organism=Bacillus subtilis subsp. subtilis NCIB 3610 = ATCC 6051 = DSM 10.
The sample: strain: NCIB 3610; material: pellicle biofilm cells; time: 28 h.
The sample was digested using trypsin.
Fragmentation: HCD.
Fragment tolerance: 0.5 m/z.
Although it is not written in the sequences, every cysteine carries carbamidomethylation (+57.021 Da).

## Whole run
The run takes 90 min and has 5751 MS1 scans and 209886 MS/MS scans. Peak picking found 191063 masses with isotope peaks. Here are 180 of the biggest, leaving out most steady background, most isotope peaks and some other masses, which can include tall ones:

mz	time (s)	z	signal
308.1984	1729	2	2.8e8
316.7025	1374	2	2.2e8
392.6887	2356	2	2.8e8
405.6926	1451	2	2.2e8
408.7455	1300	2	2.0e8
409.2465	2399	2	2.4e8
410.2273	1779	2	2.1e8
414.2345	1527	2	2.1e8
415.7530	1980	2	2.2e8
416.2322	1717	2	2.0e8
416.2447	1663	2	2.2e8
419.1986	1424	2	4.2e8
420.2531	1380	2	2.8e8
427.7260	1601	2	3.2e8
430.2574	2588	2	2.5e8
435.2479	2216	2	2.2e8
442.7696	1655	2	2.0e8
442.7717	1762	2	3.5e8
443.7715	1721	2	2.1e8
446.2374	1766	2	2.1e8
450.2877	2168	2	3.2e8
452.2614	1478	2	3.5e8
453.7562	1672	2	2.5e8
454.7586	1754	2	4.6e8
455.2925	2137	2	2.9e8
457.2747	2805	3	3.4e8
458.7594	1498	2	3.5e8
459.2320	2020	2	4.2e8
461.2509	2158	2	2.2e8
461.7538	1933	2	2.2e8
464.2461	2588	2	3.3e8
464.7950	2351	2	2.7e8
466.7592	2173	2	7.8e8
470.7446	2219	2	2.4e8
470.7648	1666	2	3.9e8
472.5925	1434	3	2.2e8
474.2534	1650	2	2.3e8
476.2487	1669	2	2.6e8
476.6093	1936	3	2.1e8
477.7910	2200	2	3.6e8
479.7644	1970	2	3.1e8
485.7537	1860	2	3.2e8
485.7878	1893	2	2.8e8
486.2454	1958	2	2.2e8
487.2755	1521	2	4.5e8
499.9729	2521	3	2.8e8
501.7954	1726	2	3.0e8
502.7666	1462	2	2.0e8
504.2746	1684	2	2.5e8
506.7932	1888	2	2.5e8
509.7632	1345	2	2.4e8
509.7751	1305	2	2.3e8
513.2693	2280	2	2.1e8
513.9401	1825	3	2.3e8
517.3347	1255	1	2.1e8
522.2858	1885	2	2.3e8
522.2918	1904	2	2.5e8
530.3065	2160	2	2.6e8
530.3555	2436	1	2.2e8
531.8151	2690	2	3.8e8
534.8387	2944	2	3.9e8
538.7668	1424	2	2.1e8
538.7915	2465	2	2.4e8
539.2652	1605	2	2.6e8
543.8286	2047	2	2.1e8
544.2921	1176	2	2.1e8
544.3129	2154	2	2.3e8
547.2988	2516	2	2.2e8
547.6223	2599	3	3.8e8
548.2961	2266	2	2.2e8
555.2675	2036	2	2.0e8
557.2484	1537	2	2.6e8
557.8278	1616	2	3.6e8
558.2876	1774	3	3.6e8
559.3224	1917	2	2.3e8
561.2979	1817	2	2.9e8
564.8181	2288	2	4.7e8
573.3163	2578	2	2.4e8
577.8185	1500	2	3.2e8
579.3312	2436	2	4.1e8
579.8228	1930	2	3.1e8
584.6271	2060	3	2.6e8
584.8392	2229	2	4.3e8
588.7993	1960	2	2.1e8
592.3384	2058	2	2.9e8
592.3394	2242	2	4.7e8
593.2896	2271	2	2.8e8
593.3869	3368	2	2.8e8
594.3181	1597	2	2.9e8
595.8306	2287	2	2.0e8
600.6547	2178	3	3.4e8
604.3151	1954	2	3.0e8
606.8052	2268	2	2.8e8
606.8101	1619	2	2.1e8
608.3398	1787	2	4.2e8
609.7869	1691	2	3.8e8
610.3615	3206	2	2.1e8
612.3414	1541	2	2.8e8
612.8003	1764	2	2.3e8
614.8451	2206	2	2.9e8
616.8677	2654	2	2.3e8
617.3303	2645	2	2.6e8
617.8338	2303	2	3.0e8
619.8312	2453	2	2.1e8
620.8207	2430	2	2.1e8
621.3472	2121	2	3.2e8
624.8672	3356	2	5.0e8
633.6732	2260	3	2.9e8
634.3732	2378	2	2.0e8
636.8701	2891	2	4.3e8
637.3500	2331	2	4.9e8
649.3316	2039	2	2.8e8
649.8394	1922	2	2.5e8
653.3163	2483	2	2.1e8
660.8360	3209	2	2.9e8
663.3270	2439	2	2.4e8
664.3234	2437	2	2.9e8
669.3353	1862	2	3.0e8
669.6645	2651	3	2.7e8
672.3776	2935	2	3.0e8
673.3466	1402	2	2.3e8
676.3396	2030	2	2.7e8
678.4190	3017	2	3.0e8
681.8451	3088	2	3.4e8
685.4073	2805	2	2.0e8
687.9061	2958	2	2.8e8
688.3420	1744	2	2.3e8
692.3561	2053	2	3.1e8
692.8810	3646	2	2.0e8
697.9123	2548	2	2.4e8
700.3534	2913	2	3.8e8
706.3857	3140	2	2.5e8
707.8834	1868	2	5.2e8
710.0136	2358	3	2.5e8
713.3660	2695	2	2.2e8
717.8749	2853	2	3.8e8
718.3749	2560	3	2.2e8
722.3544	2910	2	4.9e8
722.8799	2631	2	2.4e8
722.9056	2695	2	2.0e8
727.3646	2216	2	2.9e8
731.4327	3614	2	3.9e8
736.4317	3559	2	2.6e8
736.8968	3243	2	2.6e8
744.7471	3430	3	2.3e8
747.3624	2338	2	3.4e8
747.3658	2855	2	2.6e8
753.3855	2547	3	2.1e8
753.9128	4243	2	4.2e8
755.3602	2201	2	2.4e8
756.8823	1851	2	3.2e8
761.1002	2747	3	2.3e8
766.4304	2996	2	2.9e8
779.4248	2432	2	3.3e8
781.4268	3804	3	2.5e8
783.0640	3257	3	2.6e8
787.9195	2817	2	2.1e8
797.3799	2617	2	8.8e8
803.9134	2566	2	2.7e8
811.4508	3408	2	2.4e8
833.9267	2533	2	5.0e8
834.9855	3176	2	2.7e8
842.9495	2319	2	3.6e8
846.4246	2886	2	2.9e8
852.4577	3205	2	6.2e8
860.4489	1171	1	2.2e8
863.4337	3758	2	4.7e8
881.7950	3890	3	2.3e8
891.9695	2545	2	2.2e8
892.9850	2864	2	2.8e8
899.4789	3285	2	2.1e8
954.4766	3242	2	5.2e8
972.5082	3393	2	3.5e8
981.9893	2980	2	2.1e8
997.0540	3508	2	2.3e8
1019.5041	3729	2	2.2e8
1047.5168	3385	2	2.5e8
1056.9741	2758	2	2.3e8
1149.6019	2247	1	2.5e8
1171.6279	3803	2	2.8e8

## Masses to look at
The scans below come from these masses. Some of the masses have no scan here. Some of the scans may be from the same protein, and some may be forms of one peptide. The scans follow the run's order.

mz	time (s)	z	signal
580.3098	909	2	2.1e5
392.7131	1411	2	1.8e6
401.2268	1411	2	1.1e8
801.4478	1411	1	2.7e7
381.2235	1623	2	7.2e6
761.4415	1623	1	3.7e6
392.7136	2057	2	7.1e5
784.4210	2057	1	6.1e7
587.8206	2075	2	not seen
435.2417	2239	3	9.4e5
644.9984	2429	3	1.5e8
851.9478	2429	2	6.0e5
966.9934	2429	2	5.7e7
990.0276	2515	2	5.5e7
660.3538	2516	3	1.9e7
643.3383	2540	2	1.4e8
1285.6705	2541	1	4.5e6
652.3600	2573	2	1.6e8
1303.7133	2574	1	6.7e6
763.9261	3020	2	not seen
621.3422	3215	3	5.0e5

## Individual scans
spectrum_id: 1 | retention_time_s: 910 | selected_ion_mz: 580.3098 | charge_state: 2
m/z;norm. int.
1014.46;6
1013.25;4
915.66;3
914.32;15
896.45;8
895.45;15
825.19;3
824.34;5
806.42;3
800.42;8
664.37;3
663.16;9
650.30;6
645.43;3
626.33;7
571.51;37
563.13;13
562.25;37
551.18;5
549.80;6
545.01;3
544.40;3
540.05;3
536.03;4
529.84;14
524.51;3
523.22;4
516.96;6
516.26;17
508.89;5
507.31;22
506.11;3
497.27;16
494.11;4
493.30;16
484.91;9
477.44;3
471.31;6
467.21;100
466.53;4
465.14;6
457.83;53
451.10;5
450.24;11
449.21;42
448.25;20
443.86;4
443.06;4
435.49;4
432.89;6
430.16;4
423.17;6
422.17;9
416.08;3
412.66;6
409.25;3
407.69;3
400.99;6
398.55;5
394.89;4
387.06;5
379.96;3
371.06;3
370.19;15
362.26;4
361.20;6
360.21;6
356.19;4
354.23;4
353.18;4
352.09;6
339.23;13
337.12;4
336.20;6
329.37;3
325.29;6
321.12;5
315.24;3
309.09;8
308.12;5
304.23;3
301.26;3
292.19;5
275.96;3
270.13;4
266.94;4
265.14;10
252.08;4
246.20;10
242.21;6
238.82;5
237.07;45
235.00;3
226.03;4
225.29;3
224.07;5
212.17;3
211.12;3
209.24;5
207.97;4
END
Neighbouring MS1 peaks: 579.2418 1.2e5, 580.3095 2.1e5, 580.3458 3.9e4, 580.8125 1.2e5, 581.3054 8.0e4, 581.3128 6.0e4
Annotated peaks: {"246.20": "y2", "360.21": "y3", "497.27": "y4", "626.33": "y5", "824.34": "y6", "895.45": "y7", "448.25": "y7(2+)", "529.84": "y8(2+)", "265.14": "b2", "336.20": "b3", "663.16": "b5", "800.42": "b6", "914.32": "b7", "457.83": "b7(2+)", "507.31": "b8(2+)", "806.42": "y6-H2O", "516.26": "b4-H2O", "237.07": "a2", "308.12": "a3", "571.51": "prec-H2O(2+)", "825.19": "y6+i"}
Assignment: TYAK(+70.04)EHNVK
Probability correct: 90%
From: High-affinity zinc uptake system protein ZnuA (znuA, O34966)

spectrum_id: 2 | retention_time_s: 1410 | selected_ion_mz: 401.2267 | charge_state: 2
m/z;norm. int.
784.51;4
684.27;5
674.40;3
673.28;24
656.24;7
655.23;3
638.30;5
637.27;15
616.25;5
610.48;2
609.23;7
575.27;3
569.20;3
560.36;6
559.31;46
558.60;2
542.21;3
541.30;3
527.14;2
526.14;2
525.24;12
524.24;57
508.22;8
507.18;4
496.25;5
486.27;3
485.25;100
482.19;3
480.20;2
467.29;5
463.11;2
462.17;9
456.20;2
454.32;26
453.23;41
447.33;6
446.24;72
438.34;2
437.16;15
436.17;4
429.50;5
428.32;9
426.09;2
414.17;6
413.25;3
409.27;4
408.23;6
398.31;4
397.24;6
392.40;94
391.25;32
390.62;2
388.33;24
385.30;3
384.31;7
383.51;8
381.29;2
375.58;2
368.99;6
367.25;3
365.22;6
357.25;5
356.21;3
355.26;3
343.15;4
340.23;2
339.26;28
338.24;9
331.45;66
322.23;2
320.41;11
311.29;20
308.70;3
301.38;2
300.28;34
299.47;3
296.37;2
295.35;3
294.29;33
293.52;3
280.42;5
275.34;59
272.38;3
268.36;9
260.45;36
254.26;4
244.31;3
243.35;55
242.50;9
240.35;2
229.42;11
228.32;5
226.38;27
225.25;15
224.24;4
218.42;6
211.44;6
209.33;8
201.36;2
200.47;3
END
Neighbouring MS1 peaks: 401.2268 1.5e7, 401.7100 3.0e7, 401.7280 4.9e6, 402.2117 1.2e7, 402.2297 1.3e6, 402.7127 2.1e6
Annotated peaks: {"260.45": "y2", "331.45": "y3", "446.24": "y4", "559.31": "y5", "673.28": "y6", "243.35": "b2", "428.32": "y4-H2O", "225.25": "b2-H2O", "338.24": "b3-H2O", "339.26": "b3-NH3", "453.23": "b4-H2O", "524.24": "b5-H2O", "637.27": "b6-H2O", "392.40": "prec-H2O(2+)", "447.33": "y4+i", "525.24": "b5-H2O+i", "560.36": "y5+i", "674.40": "y6+i"}
Assignment: QNLDALK
Probability correct: 99%
From: High-affinity zinc uptake system protein ZnuA (znuA, O34966)

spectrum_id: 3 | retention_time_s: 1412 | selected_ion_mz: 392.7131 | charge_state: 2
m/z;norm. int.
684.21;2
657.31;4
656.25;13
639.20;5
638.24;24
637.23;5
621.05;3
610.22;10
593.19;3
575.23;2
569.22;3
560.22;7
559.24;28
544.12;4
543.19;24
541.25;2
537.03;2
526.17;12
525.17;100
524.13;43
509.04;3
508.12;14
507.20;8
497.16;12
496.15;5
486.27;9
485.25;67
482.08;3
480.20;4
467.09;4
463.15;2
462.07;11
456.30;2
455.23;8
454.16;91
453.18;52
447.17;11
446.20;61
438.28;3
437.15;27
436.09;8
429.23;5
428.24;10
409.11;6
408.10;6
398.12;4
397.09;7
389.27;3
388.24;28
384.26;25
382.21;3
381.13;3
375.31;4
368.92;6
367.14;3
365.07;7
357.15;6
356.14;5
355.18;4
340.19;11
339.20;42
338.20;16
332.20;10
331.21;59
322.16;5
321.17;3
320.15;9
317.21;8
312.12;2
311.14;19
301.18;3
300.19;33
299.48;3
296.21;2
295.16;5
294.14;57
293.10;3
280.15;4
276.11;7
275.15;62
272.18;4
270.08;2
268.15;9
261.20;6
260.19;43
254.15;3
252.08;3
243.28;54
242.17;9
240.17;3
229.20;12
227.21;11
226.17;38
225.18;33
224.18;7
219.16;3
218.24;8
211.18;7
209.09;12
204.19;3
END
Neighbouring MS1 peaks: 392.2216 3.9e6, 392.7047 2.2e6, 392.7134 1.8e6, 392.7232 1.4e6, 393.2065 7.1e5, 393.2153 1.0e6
Against scan 2, this peptide measures about 17.03 Da lighter. Recurring here: that scan's y2, y3, y4 and y5. Moved by the same mass: that scan's b2 to 226.17.
Annotated peaks: {"260.19": "y2", "331.21": "y3", "446.20": "y4", "559.24": "y5", "226.17": "b2", "339.20": "b3", "454.16": "b4", "525.17": "b5", "638.24": "b6", "242.17": "y2-H2O", "428.24": "y4-H2O", "541.25": "y5-H2O", "209.09": "b2-NH3", "322.16": "b3-NH3", "436.09": "b4-H2O", "437.15": "b4-NH3", "507.20": "b5-H2O", "311.14": "a3", "497.16": "a5", "438.28": "b4-NH3+i", "447.17": "y4+i", "455.23": "b4+i", "526.17": "b5+i", "560.22": "y5+i", "639.20": "b6+i"}
Assignment: (-17.03)-QNLDALK
Probability correct: 99%
From: High-affinity zinc uptake system protein ZnuA (znuA, O34966)

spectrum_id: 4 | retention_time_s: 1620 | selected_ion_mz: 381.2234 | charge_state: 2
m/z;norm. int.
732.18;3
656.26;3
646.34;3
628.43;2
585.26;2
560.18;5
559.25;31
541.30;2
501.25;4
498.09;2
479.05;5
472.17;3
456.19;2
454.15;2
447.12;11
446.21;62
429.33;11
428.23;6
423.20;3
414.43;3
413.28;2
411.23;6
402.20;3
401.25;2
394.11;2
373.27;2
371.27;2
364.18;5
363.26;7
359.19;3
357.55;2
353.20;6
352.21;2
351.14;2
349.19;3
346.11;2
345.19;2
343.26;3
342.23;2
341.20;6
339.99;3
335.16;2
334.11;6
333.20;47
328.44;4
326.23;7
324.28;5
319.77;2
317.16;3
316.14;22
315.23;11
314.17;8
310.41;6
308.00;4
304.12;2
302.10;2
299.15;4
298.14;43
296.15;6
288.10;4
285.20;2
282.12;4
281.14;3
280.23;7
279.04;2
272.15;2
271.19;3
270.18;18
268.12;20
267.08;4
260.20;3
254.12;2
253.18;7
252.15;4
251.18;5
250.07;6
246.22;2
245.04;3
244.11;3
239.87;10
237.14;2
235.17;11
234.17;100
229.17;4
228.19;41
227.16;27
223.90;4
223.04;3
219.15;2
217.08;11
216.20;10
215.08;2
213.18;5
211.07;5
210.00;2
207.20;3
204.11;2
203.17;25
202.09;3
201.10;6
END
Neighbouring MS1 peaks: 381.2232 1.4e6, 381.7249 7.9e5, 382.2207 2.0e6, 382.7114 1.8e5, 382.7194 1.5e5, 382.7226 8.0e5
Annotated peaks: {"234.17": "y2", "333.20": "y3", "446.21": "y4", "559.25": "y5", "203.17": "b2", "316.14": "b3", "216.20": "y2-H2O", "217.08": "y2-NH3", "298.14": "b3-H2O", "411.23": "b4-H2O", "288.10": "a3", "429.33": "b4 or y4-NH3", "447.12": "y4+i", "560.18": "y5+i"}
Assignment: DSLLVKS
Probability correct: 99%
From: High-affinity zinc uptake system protein ZnuA (znuA, O34966)

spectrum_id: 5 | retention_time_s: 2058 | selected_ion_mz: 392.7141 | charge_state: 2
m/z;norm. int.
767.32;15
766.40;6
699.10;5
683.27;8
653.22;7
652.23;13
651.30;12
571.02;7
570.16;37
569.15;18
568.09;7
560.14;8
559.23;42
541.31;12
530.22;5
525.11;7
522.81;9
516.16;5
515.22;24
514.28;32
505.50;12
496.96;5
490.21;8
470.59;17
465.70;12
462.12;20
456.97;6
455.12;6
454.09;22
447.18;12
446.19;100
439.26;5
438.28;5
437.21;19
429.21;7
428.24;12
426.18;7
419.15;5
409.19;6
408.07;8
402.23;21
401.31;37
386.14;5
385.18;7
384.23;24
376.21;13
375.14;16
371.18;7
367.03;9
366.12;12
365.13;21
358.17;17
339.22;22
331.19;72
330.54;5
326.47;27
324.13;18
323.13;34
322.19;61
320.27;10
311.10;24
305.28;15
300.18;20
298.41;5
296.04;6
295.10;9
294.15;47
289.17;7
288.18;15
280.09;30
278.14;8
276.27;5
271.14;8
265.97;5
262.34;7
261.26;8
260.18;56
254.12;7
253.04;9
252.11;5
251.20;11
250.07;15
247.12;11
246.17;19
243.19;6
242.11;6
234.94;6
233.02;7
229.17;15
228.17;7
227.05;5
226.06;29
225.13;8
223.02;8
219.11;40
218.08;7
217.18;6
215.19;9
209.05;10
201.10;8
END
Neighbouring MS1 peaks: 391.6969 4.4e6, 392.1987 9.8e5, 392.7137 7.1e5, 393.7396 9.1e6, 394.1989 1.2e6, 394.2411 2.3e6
The same precursor as scan 3, but 11 min later. The peaks in common include scan 3's b2, b3, b4, b5, y2, y3, y4 and y5.
Annotated peaks: {"260.18": "y2", "331.19": "y3", "446.19": "y4", "559.23": "y5", "226.06": "b2", "339.22": "b3", "454.09": "b4", "525.11": "b5", "242.11": "y2-H2O", "428.24": "y4-H2O", "541.31": "y5-H2O", "209.05": "b2-NH3", "322.19": "b3-NH3", "311.10": "a3", "426.18": "a4", "447.18": "y4+i", "455.12": "b4+i", "560.14": "y5+i"}
Assignment: (-17.03)-QNLDALK
Probability correct: 95%
From: High-affinity zinc uptake system protein ZnuA (znuA, O34966)

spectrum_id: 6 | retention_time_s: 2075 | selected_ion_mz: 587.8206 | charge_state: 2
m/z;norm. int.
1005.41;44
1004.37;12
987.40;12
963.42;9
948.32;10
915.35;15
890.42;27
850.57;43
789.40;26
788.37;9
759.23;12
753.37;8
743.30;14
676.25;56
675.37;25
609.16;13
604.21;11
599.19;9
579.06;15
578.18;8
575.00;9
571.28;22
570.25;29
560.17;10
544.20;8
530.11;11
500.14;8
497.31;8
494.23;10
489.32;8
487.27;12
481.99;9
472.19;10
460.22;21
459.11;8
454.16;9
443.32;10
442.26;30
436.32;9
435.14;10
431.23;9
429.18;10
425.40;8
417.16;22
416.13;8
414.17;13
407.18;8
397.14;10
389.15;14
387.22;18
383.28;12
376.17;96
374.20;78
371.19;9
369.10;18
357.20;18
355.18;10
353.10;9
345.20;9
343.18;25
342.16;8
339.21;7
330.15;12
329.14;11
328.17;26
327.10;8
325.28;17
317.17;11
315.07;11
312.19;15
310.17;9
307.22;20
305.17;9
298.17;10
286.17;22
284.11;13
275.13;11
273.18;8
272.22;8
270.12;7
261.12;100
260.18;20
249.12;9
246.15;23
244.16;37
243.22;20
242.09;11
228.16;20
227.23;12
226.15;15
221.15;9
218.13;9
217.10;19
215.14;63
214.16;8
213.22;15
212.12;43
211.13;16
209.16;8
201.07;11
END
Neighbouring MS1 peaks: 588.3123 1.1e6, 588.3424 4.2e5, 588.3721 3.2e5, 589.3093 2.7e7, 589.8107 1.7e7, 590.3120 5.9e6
Annotated peaks: {"275.13": "y3", "604.21": "y6", "675.37": "y7", "788.37": "y8", "1004.37": "y10", "286.17": "b3", "387.22": "b4", "500.14": "b5", "369.10": "b4-H2O", "472.19": "a5", "579.06": "prec-H2O(2+)"}
Assignment: VADTLASEIGAK
Probability correct: 90%
From: High-affinity zinc uptake system protein ZnuA (znuA, O34966)

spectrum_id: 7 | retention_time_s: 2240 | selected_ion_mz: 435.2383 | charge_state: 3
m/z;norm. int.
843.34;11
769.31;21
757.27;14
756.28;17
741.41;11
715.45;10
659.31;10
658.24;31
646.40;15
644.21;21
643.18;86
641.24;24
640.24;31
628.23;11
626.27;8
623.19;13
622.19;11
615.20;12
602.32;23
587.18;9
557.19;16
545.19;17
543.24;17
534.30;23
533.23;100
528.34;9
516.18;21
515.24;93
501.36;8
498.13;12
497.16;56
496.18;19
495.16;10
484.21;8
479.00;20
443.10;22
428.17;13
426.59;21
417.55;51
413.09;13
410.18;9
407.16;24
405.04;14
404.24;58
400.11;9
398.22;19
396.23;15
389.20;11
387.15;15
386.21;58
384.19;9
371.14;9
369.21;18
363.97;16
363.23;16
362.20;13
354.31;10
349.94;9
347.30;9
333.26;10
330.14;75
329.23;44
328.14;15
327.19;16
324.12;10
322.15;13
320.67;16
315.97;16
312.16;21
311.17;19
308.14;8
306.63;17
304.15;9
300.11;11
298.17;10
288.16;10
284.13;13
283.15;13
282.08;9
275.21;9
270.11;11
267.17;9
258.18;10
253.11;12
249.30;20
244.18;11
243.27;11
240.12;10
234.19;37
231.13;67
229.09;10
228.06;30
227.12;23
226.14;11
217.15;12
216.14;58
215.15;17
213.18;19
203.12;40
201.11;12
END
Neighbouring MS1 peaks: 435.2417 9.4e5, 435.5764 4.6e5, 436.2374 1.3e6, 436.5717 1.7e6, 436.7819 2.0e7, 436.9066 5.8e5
Annotated peaks: {"234.19": "y2", "347.30": "y3", "404.24": "y4", "533.23": "y5", "646.40": "y6", "231.13": "b2", "443.10": "b4", "557.19": "b5", "658.24": "b6", "386.21": "b7(2+)", "203.12": "a2", "330.14": "b3 or b6(2+)", "405.04": "y4+i", "534.30": "y5+i", "659.31": "b6+i"}
Assignment: TEVLNTLEGLSK
Probability correct: 90%
From: High-affinity zinc uptake system protein ZnuA (znuA, O34966)

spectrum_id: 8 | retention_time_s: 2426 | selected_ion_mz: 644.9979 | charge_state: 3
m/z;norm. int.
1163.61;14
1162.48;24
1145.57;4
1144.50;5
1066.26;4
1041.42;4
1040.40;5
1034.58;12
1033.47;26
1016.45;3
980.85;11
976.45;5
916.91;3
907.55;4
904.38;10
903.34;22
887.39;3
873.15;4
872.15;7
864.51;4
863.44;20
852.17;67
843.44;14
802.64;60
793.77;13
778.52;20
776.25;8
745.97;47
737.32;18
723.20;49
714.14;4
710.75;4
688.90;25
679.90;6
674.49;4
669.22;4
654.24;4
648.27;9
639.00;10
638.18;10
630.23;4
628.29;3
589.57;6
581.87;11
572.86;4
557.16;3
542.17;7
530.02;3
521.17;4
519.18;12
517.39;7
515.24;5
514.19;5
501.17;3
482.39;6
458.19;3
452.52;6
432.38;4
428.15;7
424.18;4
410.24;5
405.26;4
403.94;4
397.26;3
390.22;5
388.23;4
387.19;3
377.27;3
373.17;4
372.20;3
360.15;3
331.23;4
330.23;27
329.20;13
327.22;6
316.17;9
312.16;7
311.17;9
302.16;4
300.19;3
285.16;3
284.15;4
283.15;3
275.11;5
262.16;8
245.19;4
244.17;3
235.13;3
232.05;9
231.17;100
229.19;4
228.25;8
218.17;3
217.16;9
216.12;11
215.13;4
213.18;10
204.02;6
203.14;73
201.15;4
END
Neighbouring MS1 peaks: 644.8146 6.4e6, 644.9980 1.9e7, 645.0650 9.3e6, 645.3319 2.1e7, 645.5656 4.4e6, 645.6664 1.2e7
Compared with scan 7, the neutral mass is about 629.28 Da heavier. Recurring here: that scan's b2 and b5. Moved by the same mass: that scan's y2 to 863.44 (y7 here), y3 to 976.45 (y8 here), y4 to 1033.47 (y9 here), y5 to 1162.48 (y10 here).
Annotated peaks: {"262.16": "y2", "390.22": "y3", "519.18": "y4", "648.27": "y5", "776.25": "y6", "863.44": "y7", "976.45": "y8", "1033.47": "y9", "517.39": "y9(2+)", "1162.48": "y10", "581.87": "y10(2+)", "638.18": "y11(2+)", "688.90": "y12(2+)", "745.97": "y13(2+)", "802.64": "y14(2+)", "852.17": "y15(2+)", "231.17": "b2", "330.23": "b3", "557.16": "b5", "244.17": "y2-H2O", "372.20": "y3-H2O", "213.18": "b2-H2O", "203.14": "a2", "302.16": "a3", "864.51": "y7+i", "1034.58": "y9+i", "1163.61": "y10+i"}
Assignment: TEVLNTLEGLSKEEQDK
Probability correct: 99%
From: High-affinity zinc uptake system protein ZnuA (znuA, O34966)

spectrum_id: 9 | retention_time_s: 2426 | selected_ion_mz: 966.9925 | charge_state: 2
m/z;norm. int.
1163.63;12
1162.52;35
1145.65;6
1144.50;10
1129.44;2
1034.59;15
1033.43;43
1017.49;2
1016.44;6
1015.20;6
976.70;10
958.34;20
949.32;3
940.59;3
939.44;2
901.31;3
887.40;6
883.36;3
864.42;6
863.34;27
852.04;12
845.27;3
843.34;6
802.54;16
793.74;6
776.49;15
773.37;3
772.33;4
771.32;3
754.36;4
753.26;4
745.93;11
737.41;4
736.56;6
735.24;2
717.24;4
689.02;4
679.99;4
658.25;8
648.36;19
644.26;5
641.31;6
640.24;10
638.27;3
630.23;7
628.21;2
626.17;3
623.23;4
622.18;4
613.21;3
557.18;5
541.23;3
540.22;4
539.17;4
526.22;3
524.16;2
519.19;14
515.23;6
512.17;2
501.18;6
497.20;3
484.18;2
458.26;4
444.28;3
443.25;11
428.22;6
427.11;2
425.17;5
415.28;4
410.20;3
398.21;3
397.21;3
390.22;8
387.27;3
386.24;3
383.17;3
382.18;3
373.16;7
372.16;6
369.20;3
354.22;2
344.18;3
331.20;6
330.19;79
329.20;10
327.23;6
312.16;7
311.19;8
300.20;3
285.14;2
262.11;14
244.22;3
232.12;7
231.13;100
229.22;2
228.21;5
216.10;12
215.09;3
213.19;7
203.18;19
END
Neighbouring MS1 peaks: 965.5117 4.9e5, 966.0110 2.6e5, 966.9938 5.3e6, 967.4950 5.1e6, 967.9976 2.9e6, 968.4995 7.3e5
Same neutral mass as scan 8, at another charge and at about the same time. Recurring here: that scan's y5, y6, y7, y9, y10, y13(2+), y14(2+) and y15(2+).
Annotated peaks: {"262.11": "y2", "390.22": "y3", "519.19": "y4", "648.36": "y5", "776.49": "y6", "863.34": "y7", "1033.43": "y9", "1162.52": "y10", "745.93": "y13(2+)", "802.54": "y14(2+)", "852.04": "y15(2+)", "231.13": "b2", "330.19": "b3", "443.25": "b4", "658.25": "b6", "372.16": "y3-H2O", "373.16": "y3-NH3", "501.18": "y4-H2O", "1016.44": "y9-NH3", "1144.50": "y10-H2O", "425.17": "b4-H2O", "540.22": "b5-NH3", "640.24": "b6-H2O", "754.36": "b7-NH3", "939.44": "b9-H2O", "203.18": "a2", "415.28": "a4", "444.28": "b4+i", "864.42": "y7+i", "1017.49": "y9-NH3+i", "1034.59": "y9+i", "1145.65": "y10-H2O+i", "1163.63": "y10+i"}
Assignment: TEVLNTLEGLSKEEQDK
Probability correct: 99%
From: High-affinity zinc uptake system protein ZnuA (znuA, O34966)

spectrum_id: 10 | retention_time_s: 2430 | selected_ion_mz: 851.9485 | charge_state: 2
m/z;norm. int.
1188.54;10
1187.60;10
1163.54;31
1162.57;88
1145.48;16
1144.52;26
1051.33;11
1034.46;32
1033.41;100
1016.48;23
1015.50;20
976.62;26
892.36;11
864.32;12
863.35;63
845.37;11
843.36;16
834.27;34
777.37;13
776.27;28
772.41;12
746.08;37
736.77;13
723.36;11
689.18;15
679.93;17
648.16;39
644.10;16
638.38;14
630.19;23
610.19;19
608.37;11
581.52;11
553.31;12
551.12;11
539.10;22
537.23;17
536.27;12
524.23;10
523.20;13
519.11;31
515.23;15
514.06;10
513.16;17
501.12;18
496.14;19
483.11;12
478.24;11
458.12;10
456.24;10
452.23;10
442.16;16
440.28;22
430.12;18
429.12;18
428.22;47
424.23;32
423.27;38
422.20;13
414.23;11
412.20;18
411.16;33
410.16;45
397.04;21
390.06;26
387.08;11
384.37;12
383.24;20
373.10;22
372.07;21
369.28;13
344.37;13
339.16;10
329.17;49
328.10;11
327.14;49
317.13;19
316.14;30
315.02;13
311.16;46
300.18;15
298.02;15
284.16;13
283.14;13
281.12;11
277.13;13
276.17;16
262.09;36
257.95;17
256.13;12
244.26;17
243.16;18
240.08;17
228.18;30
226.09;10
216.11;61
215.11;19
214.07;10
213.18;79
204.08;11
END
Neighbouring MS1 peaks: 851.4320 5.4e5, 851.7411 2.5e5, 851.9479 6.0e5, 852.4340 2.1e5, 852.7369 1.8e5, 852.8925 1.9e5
Against scan 9, the neutral mass is about 230.09 Da lighter. The two peak together, so the shorter may have broken off the longer in the ion source. Recurring here: that scan's y3, y4, y5, y6, y7, y9, y10 and y13(2+). Shifted by that mass: scan 9's b4 to 213.18 (b2 here), b6 to 428.22 (b4 here).
Annotated peaks: {"262.09": "y2", "390.06": "y3", "519.11": "y4", "648.16": "y5", "776.27": "y6", "863.35": "y7", "976.62": "y8", "1033.41": "y9", "1162.57": "y10", "638.38": "y11(2+)", "746.08": "y13(2+)", "213.18": "b2", "327.14": "b3", "428.22": "b4", "373.10": "y3-NH3", "410.16": "b4-H2O", "523.20": "b5-H2O", "429.12": "b4+i", "777.37": "y6+i", "864.32": "y7+i", "1034.46": "y9+i", "1163.54": "y10+i"}
Assignment: VLNTLEGLSKEEQDK
Probability correct: 99%
From: High-affinity zinc uptake system protein ZnuA (znuA, O34966)

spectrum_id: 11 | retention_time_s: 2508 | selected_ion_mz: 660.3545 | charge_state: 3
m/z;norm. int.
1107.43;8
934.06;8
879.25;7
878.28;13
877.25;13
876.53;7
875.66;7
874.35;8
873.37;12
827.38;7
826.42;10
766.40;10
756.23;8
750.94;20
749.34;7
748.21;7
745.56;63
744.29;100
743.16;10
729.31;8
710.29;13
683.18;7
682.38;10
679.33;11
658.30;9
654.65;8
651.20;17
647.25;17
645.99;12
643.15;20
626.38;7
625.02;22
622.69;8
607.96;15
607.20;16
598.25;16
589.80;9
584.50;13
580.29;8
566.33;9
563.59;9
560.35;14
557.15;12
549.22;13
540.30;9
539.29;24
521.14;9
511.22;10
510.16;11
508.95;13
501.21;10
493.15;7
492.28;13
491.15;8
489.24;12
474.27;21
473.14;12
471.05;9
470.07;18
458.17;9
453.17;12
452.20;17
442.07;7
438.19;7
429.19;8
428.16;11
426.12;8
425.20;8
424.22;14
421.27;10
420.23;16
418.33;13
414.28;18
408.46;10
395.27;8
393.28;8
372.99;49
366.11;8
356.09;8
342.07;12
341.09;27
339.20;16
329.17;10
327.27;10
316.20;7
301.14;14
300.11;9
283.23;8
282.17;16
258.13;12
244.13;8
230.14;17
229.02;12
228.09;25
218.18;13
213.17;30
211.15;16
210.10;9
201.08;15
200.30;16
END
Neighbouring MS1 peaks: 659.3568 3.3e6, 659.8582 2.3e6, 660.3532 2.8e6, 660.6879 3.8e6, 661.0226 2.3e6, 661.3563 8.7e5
Annotated peaks: {"218.18": "y2", "418.33": "y4", "489.24": "y5", "560.35": "y6", "647.25": "y7", "744.29": "y8", "372.99": "y8(2+)", "873.37": "y9", "501.21": "y10(2+)", "607.20": "y12(2+)", "228.09": "b2", "438.19": "b4", "566.33": "b6", "679.33": "b7", "766.40": "b8", "710.29": "b14(2+)", "745.56": "b15(2+)", "549.22": "b6-NH3", "748.21": "b8-H2O", "874.35": "y9+i"}
Assignment: QVPIAGLSPDQEPSAASLAK
Probability correct: 99%
From: High-affinity zinc uptake system protein ZnuA (znuA, O34966)

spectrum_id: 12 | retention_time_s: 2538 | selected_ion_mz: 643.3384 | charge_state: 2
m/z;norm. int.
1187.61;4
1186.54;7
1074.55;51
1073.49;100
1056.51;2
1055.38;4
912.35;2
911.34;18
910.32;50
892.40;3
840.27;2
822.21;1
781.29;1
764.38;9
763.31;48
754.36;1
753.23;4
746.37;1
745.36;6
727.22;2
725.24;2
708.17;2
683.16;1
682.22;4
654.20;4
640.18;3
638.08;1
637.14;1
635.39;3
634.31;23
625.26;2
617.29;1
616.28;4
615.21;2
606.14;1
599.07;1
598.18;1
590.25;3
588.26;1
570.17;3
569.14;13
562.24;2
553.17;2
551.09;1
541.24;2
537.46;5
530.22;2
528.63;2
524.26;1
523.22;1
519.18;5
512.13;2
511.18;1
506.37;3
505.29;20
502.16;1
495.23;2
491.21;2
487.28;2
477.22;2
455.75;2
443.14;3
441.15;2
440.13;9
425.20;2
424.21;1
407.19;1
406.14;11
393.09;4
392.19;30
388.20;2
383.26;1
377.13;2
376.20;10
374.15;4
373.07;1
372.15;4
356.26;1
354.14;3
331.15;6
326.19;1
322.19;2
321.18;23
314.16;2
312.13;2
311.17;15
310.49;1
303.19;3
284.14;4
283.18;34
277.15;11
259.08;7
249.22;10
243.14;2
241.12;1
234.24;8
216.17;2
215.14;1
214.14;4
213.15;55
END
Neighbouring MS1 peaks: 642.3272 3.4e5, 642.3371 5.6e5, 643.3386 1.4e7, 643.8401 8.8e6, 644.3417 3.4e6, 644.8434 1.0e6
Annotated peaks: {"234.24": "y2", "321.18": "y3", "392.19": "y4", "763.31": "y7", "910.32": "y8", "1073.49": "y9", "1186.54": "y10", "213.15": "b2", "376.20": "b3", "216.17": "y2-H2O", "303.19": "y3-H2O", "374.15": "y4-H2O", "487.28": "y5-H2O", "616.28": "y6-H2O", "745.36": "y7-H2O", "892.40": "y8-H2O", "505.29": "y5 or b4-H2O", "377.13": "b3+i", "393.09": "y4+i", "764.38": "y7+i", "911.34": "y8+i", "1074.55": "y9+i", "1187.61": "y10+i"}
Assignment: VIYFEEIASSK
Probability correct: 99%
From: High-affinity zinc uptake system protein ZnuA (znuA, O34966)

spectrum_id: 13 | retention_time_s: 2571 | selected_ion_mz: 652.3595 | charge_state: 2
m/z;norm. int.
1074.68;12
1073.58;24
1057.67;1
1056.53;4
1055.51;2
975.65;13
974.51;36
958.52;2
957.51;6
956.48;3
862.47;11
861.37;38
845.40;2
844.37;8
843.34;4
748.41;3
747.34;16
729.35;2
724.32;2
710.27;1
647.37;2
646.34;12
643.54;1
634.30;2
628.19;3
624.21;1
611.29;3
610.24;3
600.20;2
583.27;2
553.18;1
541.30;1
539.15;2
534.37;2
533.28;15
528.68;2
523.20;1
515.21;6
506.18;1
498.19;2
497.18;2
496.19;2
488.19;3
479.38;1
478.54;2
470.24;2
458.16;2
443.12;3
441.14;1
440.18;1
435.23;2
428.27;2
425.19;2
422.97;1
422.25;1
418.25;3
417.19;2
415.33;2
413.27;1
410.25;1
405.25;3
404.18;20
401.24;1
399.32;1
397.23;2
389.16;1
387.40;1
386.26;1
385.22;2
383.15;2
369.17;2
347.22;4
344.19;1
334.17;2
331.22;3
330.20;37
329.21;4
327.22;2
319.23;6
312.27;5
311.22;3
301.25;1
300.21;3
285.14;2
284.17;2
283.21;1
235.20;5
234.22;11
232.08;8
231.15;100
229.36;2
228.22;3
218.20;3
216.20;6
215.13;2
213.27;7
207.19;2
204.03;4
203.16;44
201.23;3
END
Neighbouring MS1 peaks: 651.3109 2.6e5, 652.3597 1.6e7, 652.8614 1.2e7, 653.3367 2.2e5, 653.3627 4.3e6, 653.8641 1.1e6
The same neutral mass as scan 7, at another charge, but 6 min later. Shared peaks include scan 7's b2, b4, y2, y3, y4, y5 and y6.
Annotated peaks: {"234.22": "y2", "347.22": "y3", "404.18": "y4", "533.28": "y5", "646.34": "y6", "747.34": "y7", "861.37": "y8", "974.51": "y9", "1073.58": "y10", "231.15": "b2", "330.20": "b3", "443.12": "b4", "216.20": "y2-H2O", "329.21": "y3-H2O", "515.21": "y5-H2O", "729.35": "y7-H2O", "843.34": "y8-H2O", "844.37": "y8-NH3", "956.48": "y9-H2O", "1056.53": "y10-NH3", "425.19": "b4-H2O", "203.16": "a2", "405.25": "y4+i", "534.37": "y5+i", "647.37": "y6+i", "748.41": "y7+i", "845.40": "y8-NH3+i", "862.47": "y8+i", "975.65": "y9+i", "1057.67": "y10-NH3+i", "1074.68": "y10+i"}
Assignment: TEVLNTLEGLSK
Probability correct: 99%
From: High-affinity zinc uptake system protein ZnuA (znuA, O34966)

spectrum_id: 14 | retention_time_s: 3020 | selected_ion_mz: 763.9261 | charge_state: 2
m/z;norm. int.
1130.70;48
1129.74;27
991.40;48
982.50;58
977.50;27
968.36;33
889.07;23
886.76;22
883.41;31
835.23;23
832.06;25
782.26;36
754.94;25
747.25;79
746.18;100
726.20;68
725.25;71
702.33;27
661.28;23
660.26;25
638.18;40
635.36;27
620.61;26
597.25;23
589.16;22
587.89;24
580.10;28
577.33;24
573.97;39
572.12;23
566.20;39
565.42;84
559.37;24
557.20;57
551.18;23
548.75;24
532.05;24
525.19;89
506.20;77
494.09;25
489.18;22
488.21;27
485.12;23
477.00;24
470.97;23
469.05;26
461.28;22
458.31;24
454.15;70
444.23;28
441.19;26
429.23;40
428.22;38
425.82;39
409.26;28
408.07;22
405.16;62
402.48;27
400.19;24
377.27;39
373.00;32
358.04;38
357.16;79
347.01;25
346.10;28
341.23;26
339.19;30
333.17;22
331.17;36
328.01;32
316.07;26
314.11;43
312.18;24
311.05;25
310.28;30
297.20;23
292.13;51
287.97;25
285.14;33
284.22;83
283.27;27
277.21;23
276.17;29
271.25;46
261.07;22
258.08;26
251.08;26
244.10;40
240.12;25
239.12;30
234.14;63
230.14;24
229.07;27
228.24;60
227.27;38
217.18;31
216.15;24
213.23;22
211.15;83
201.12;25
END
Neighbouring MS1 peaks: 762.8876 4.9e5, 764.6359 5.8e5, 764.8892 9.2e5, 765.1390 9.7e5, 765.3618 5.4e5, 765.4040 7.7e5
Against scan 5, the neutral mass is about 742.42 Da heavier. Shared peaks include that scan's b3, b4 and b5. Moved by the same mass: scan 5's b2 to 968.36 (b9 here).
Annotated peaks: {"234.14": "y2", "333.17": "y3", "559.37": "y5", "339.19": "b3", "454.15": "b4", "525.19": "b5", "638.18": "b6", "968.36": "b9", "216.15": "y2-H2O", "754.94": "prec-H2O(2+)"}
Assignment: (-17.03)-QNLDALKDSLLVKS
Probability correct: 99%
From: High-affinity zinc uptake system protein ZnuA (znuA, O34966)

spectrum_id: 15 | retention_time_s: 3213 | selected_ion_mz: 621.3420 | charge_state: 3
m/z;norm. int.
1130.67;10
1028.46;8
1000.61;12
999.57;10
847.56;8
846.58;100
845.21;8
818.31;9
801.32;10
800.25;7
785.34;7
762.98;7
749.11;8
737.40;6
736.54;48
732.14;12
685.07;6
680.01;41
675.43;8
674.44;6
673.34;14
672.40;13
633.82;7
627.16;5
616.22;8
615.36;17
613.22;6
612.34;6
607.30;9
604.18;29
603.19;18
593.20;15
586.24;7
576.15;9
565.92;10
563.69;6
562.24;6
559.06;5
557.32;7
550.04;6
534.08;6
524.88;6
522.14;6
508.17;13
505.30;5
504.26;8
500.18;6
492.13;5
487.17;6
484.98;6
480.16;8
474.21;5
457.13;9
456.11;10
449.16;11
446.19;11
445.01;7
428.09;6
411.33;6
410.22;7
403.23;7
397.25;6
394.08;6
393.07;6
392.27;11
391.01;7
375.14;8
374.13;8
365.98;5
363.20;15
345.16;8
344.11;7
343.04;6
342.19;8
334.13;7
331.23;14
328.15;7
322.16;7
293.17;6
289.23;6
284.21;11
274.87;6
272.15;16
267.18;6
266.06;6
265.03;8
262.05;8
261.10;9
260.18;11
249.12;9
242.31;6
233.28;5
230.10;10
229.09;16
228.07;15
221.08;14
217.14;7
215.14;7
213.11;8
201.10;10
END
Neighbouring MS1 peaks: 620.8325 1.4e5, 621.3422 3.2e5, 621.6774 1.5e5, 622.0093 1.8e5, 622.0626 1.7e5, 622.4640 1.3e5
Relative to scan 2, this peptide measures about 1060.57 Da heavier. Recurring here: scan 2's y2, y3, y4 and y6.
Annotated peaks: {"260.18": "y2", "331.23": "y3", "446.19": "y4", "673.34": "y6", "801.32": "y7", "999.57": "y8", "1130.67": "y9", "565.92": "y9(2+)", "680.01": "y11(2+)", "736.54": "y12(2+)", "818.31": "y13(2+)", "846.58": "y14(2+)", "228.07": "b3", "504.26": "b5", "615.36": "prec-H2O(3+)", "674.44": "y6+i"}
Assignment: GLGYIDIMK(+70.04)QNLDALK
Probability correct: 75%
From: High-affinity zinc uptake system protein ZnuA (znuA, O34966), if the peptide is right

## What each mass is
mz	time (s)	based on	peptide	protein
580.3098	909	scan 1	TYAK(+70.04)EHNVK	znuA
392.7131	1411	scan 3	(-17.03)-QNLDALK	znuA
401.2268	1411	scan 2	QNLDALK	znuA
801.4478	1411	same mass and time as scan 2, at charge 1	QNLDALK	znuA
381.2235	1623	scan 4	DSLLVKS	znuA
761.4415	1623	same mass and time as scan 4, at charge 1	DSLLVKS	znuA
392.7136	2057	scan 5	(-17.03)-QNLDALK	znuA
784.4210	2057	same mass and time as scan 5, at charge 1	(-17.03)-QNLDALK	znuA
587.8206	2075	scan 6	VADTLASEIGAK	znuA
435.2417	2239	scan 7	TEVLNTLEGLSK	znuA
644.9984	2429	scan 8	TEVLNTLEGLSKEEQDK	znuA
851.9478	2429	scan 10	VLNTLEGLSKEEQDK	znuA
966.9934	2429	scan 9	TEVLNTLEGLSKEEQDK	znuA
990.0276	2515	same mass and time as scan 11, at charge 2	QVPIAGLSPDQEPSAASLAK	znuA
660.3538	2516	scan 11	QVPIAGLSPDQEPSAASLAK	znuA
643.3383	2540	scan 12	VIYFEEIASSK	znuA
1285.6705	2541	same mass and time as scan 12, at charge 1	VIYFEEIASSK	znuA
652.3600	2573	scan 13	TEVLNTLEGLSK	znuA
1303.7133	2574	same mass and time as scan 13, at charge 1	TEVLNTLEGLSK	znuA
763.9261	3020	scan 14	(-17.03)-QNLDALKDSLLVKS	znuA
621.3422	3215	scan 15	GLGYIDIMK(+70.04)QNLDALK (uncertain)	znuA, if the peptide is right

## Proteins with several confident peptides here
- Scans 1, 2, 3, 4, 5, 6, 7, 8, 9, 10, 11, 12, 13 and 14: 10 peptides of High-affinity zinc uptake system protein ZnuA (znuA, O34966). These scans cover residues 226-245, 248-296 and 306-319 of its 319 residues. Scan 15 may belong here too.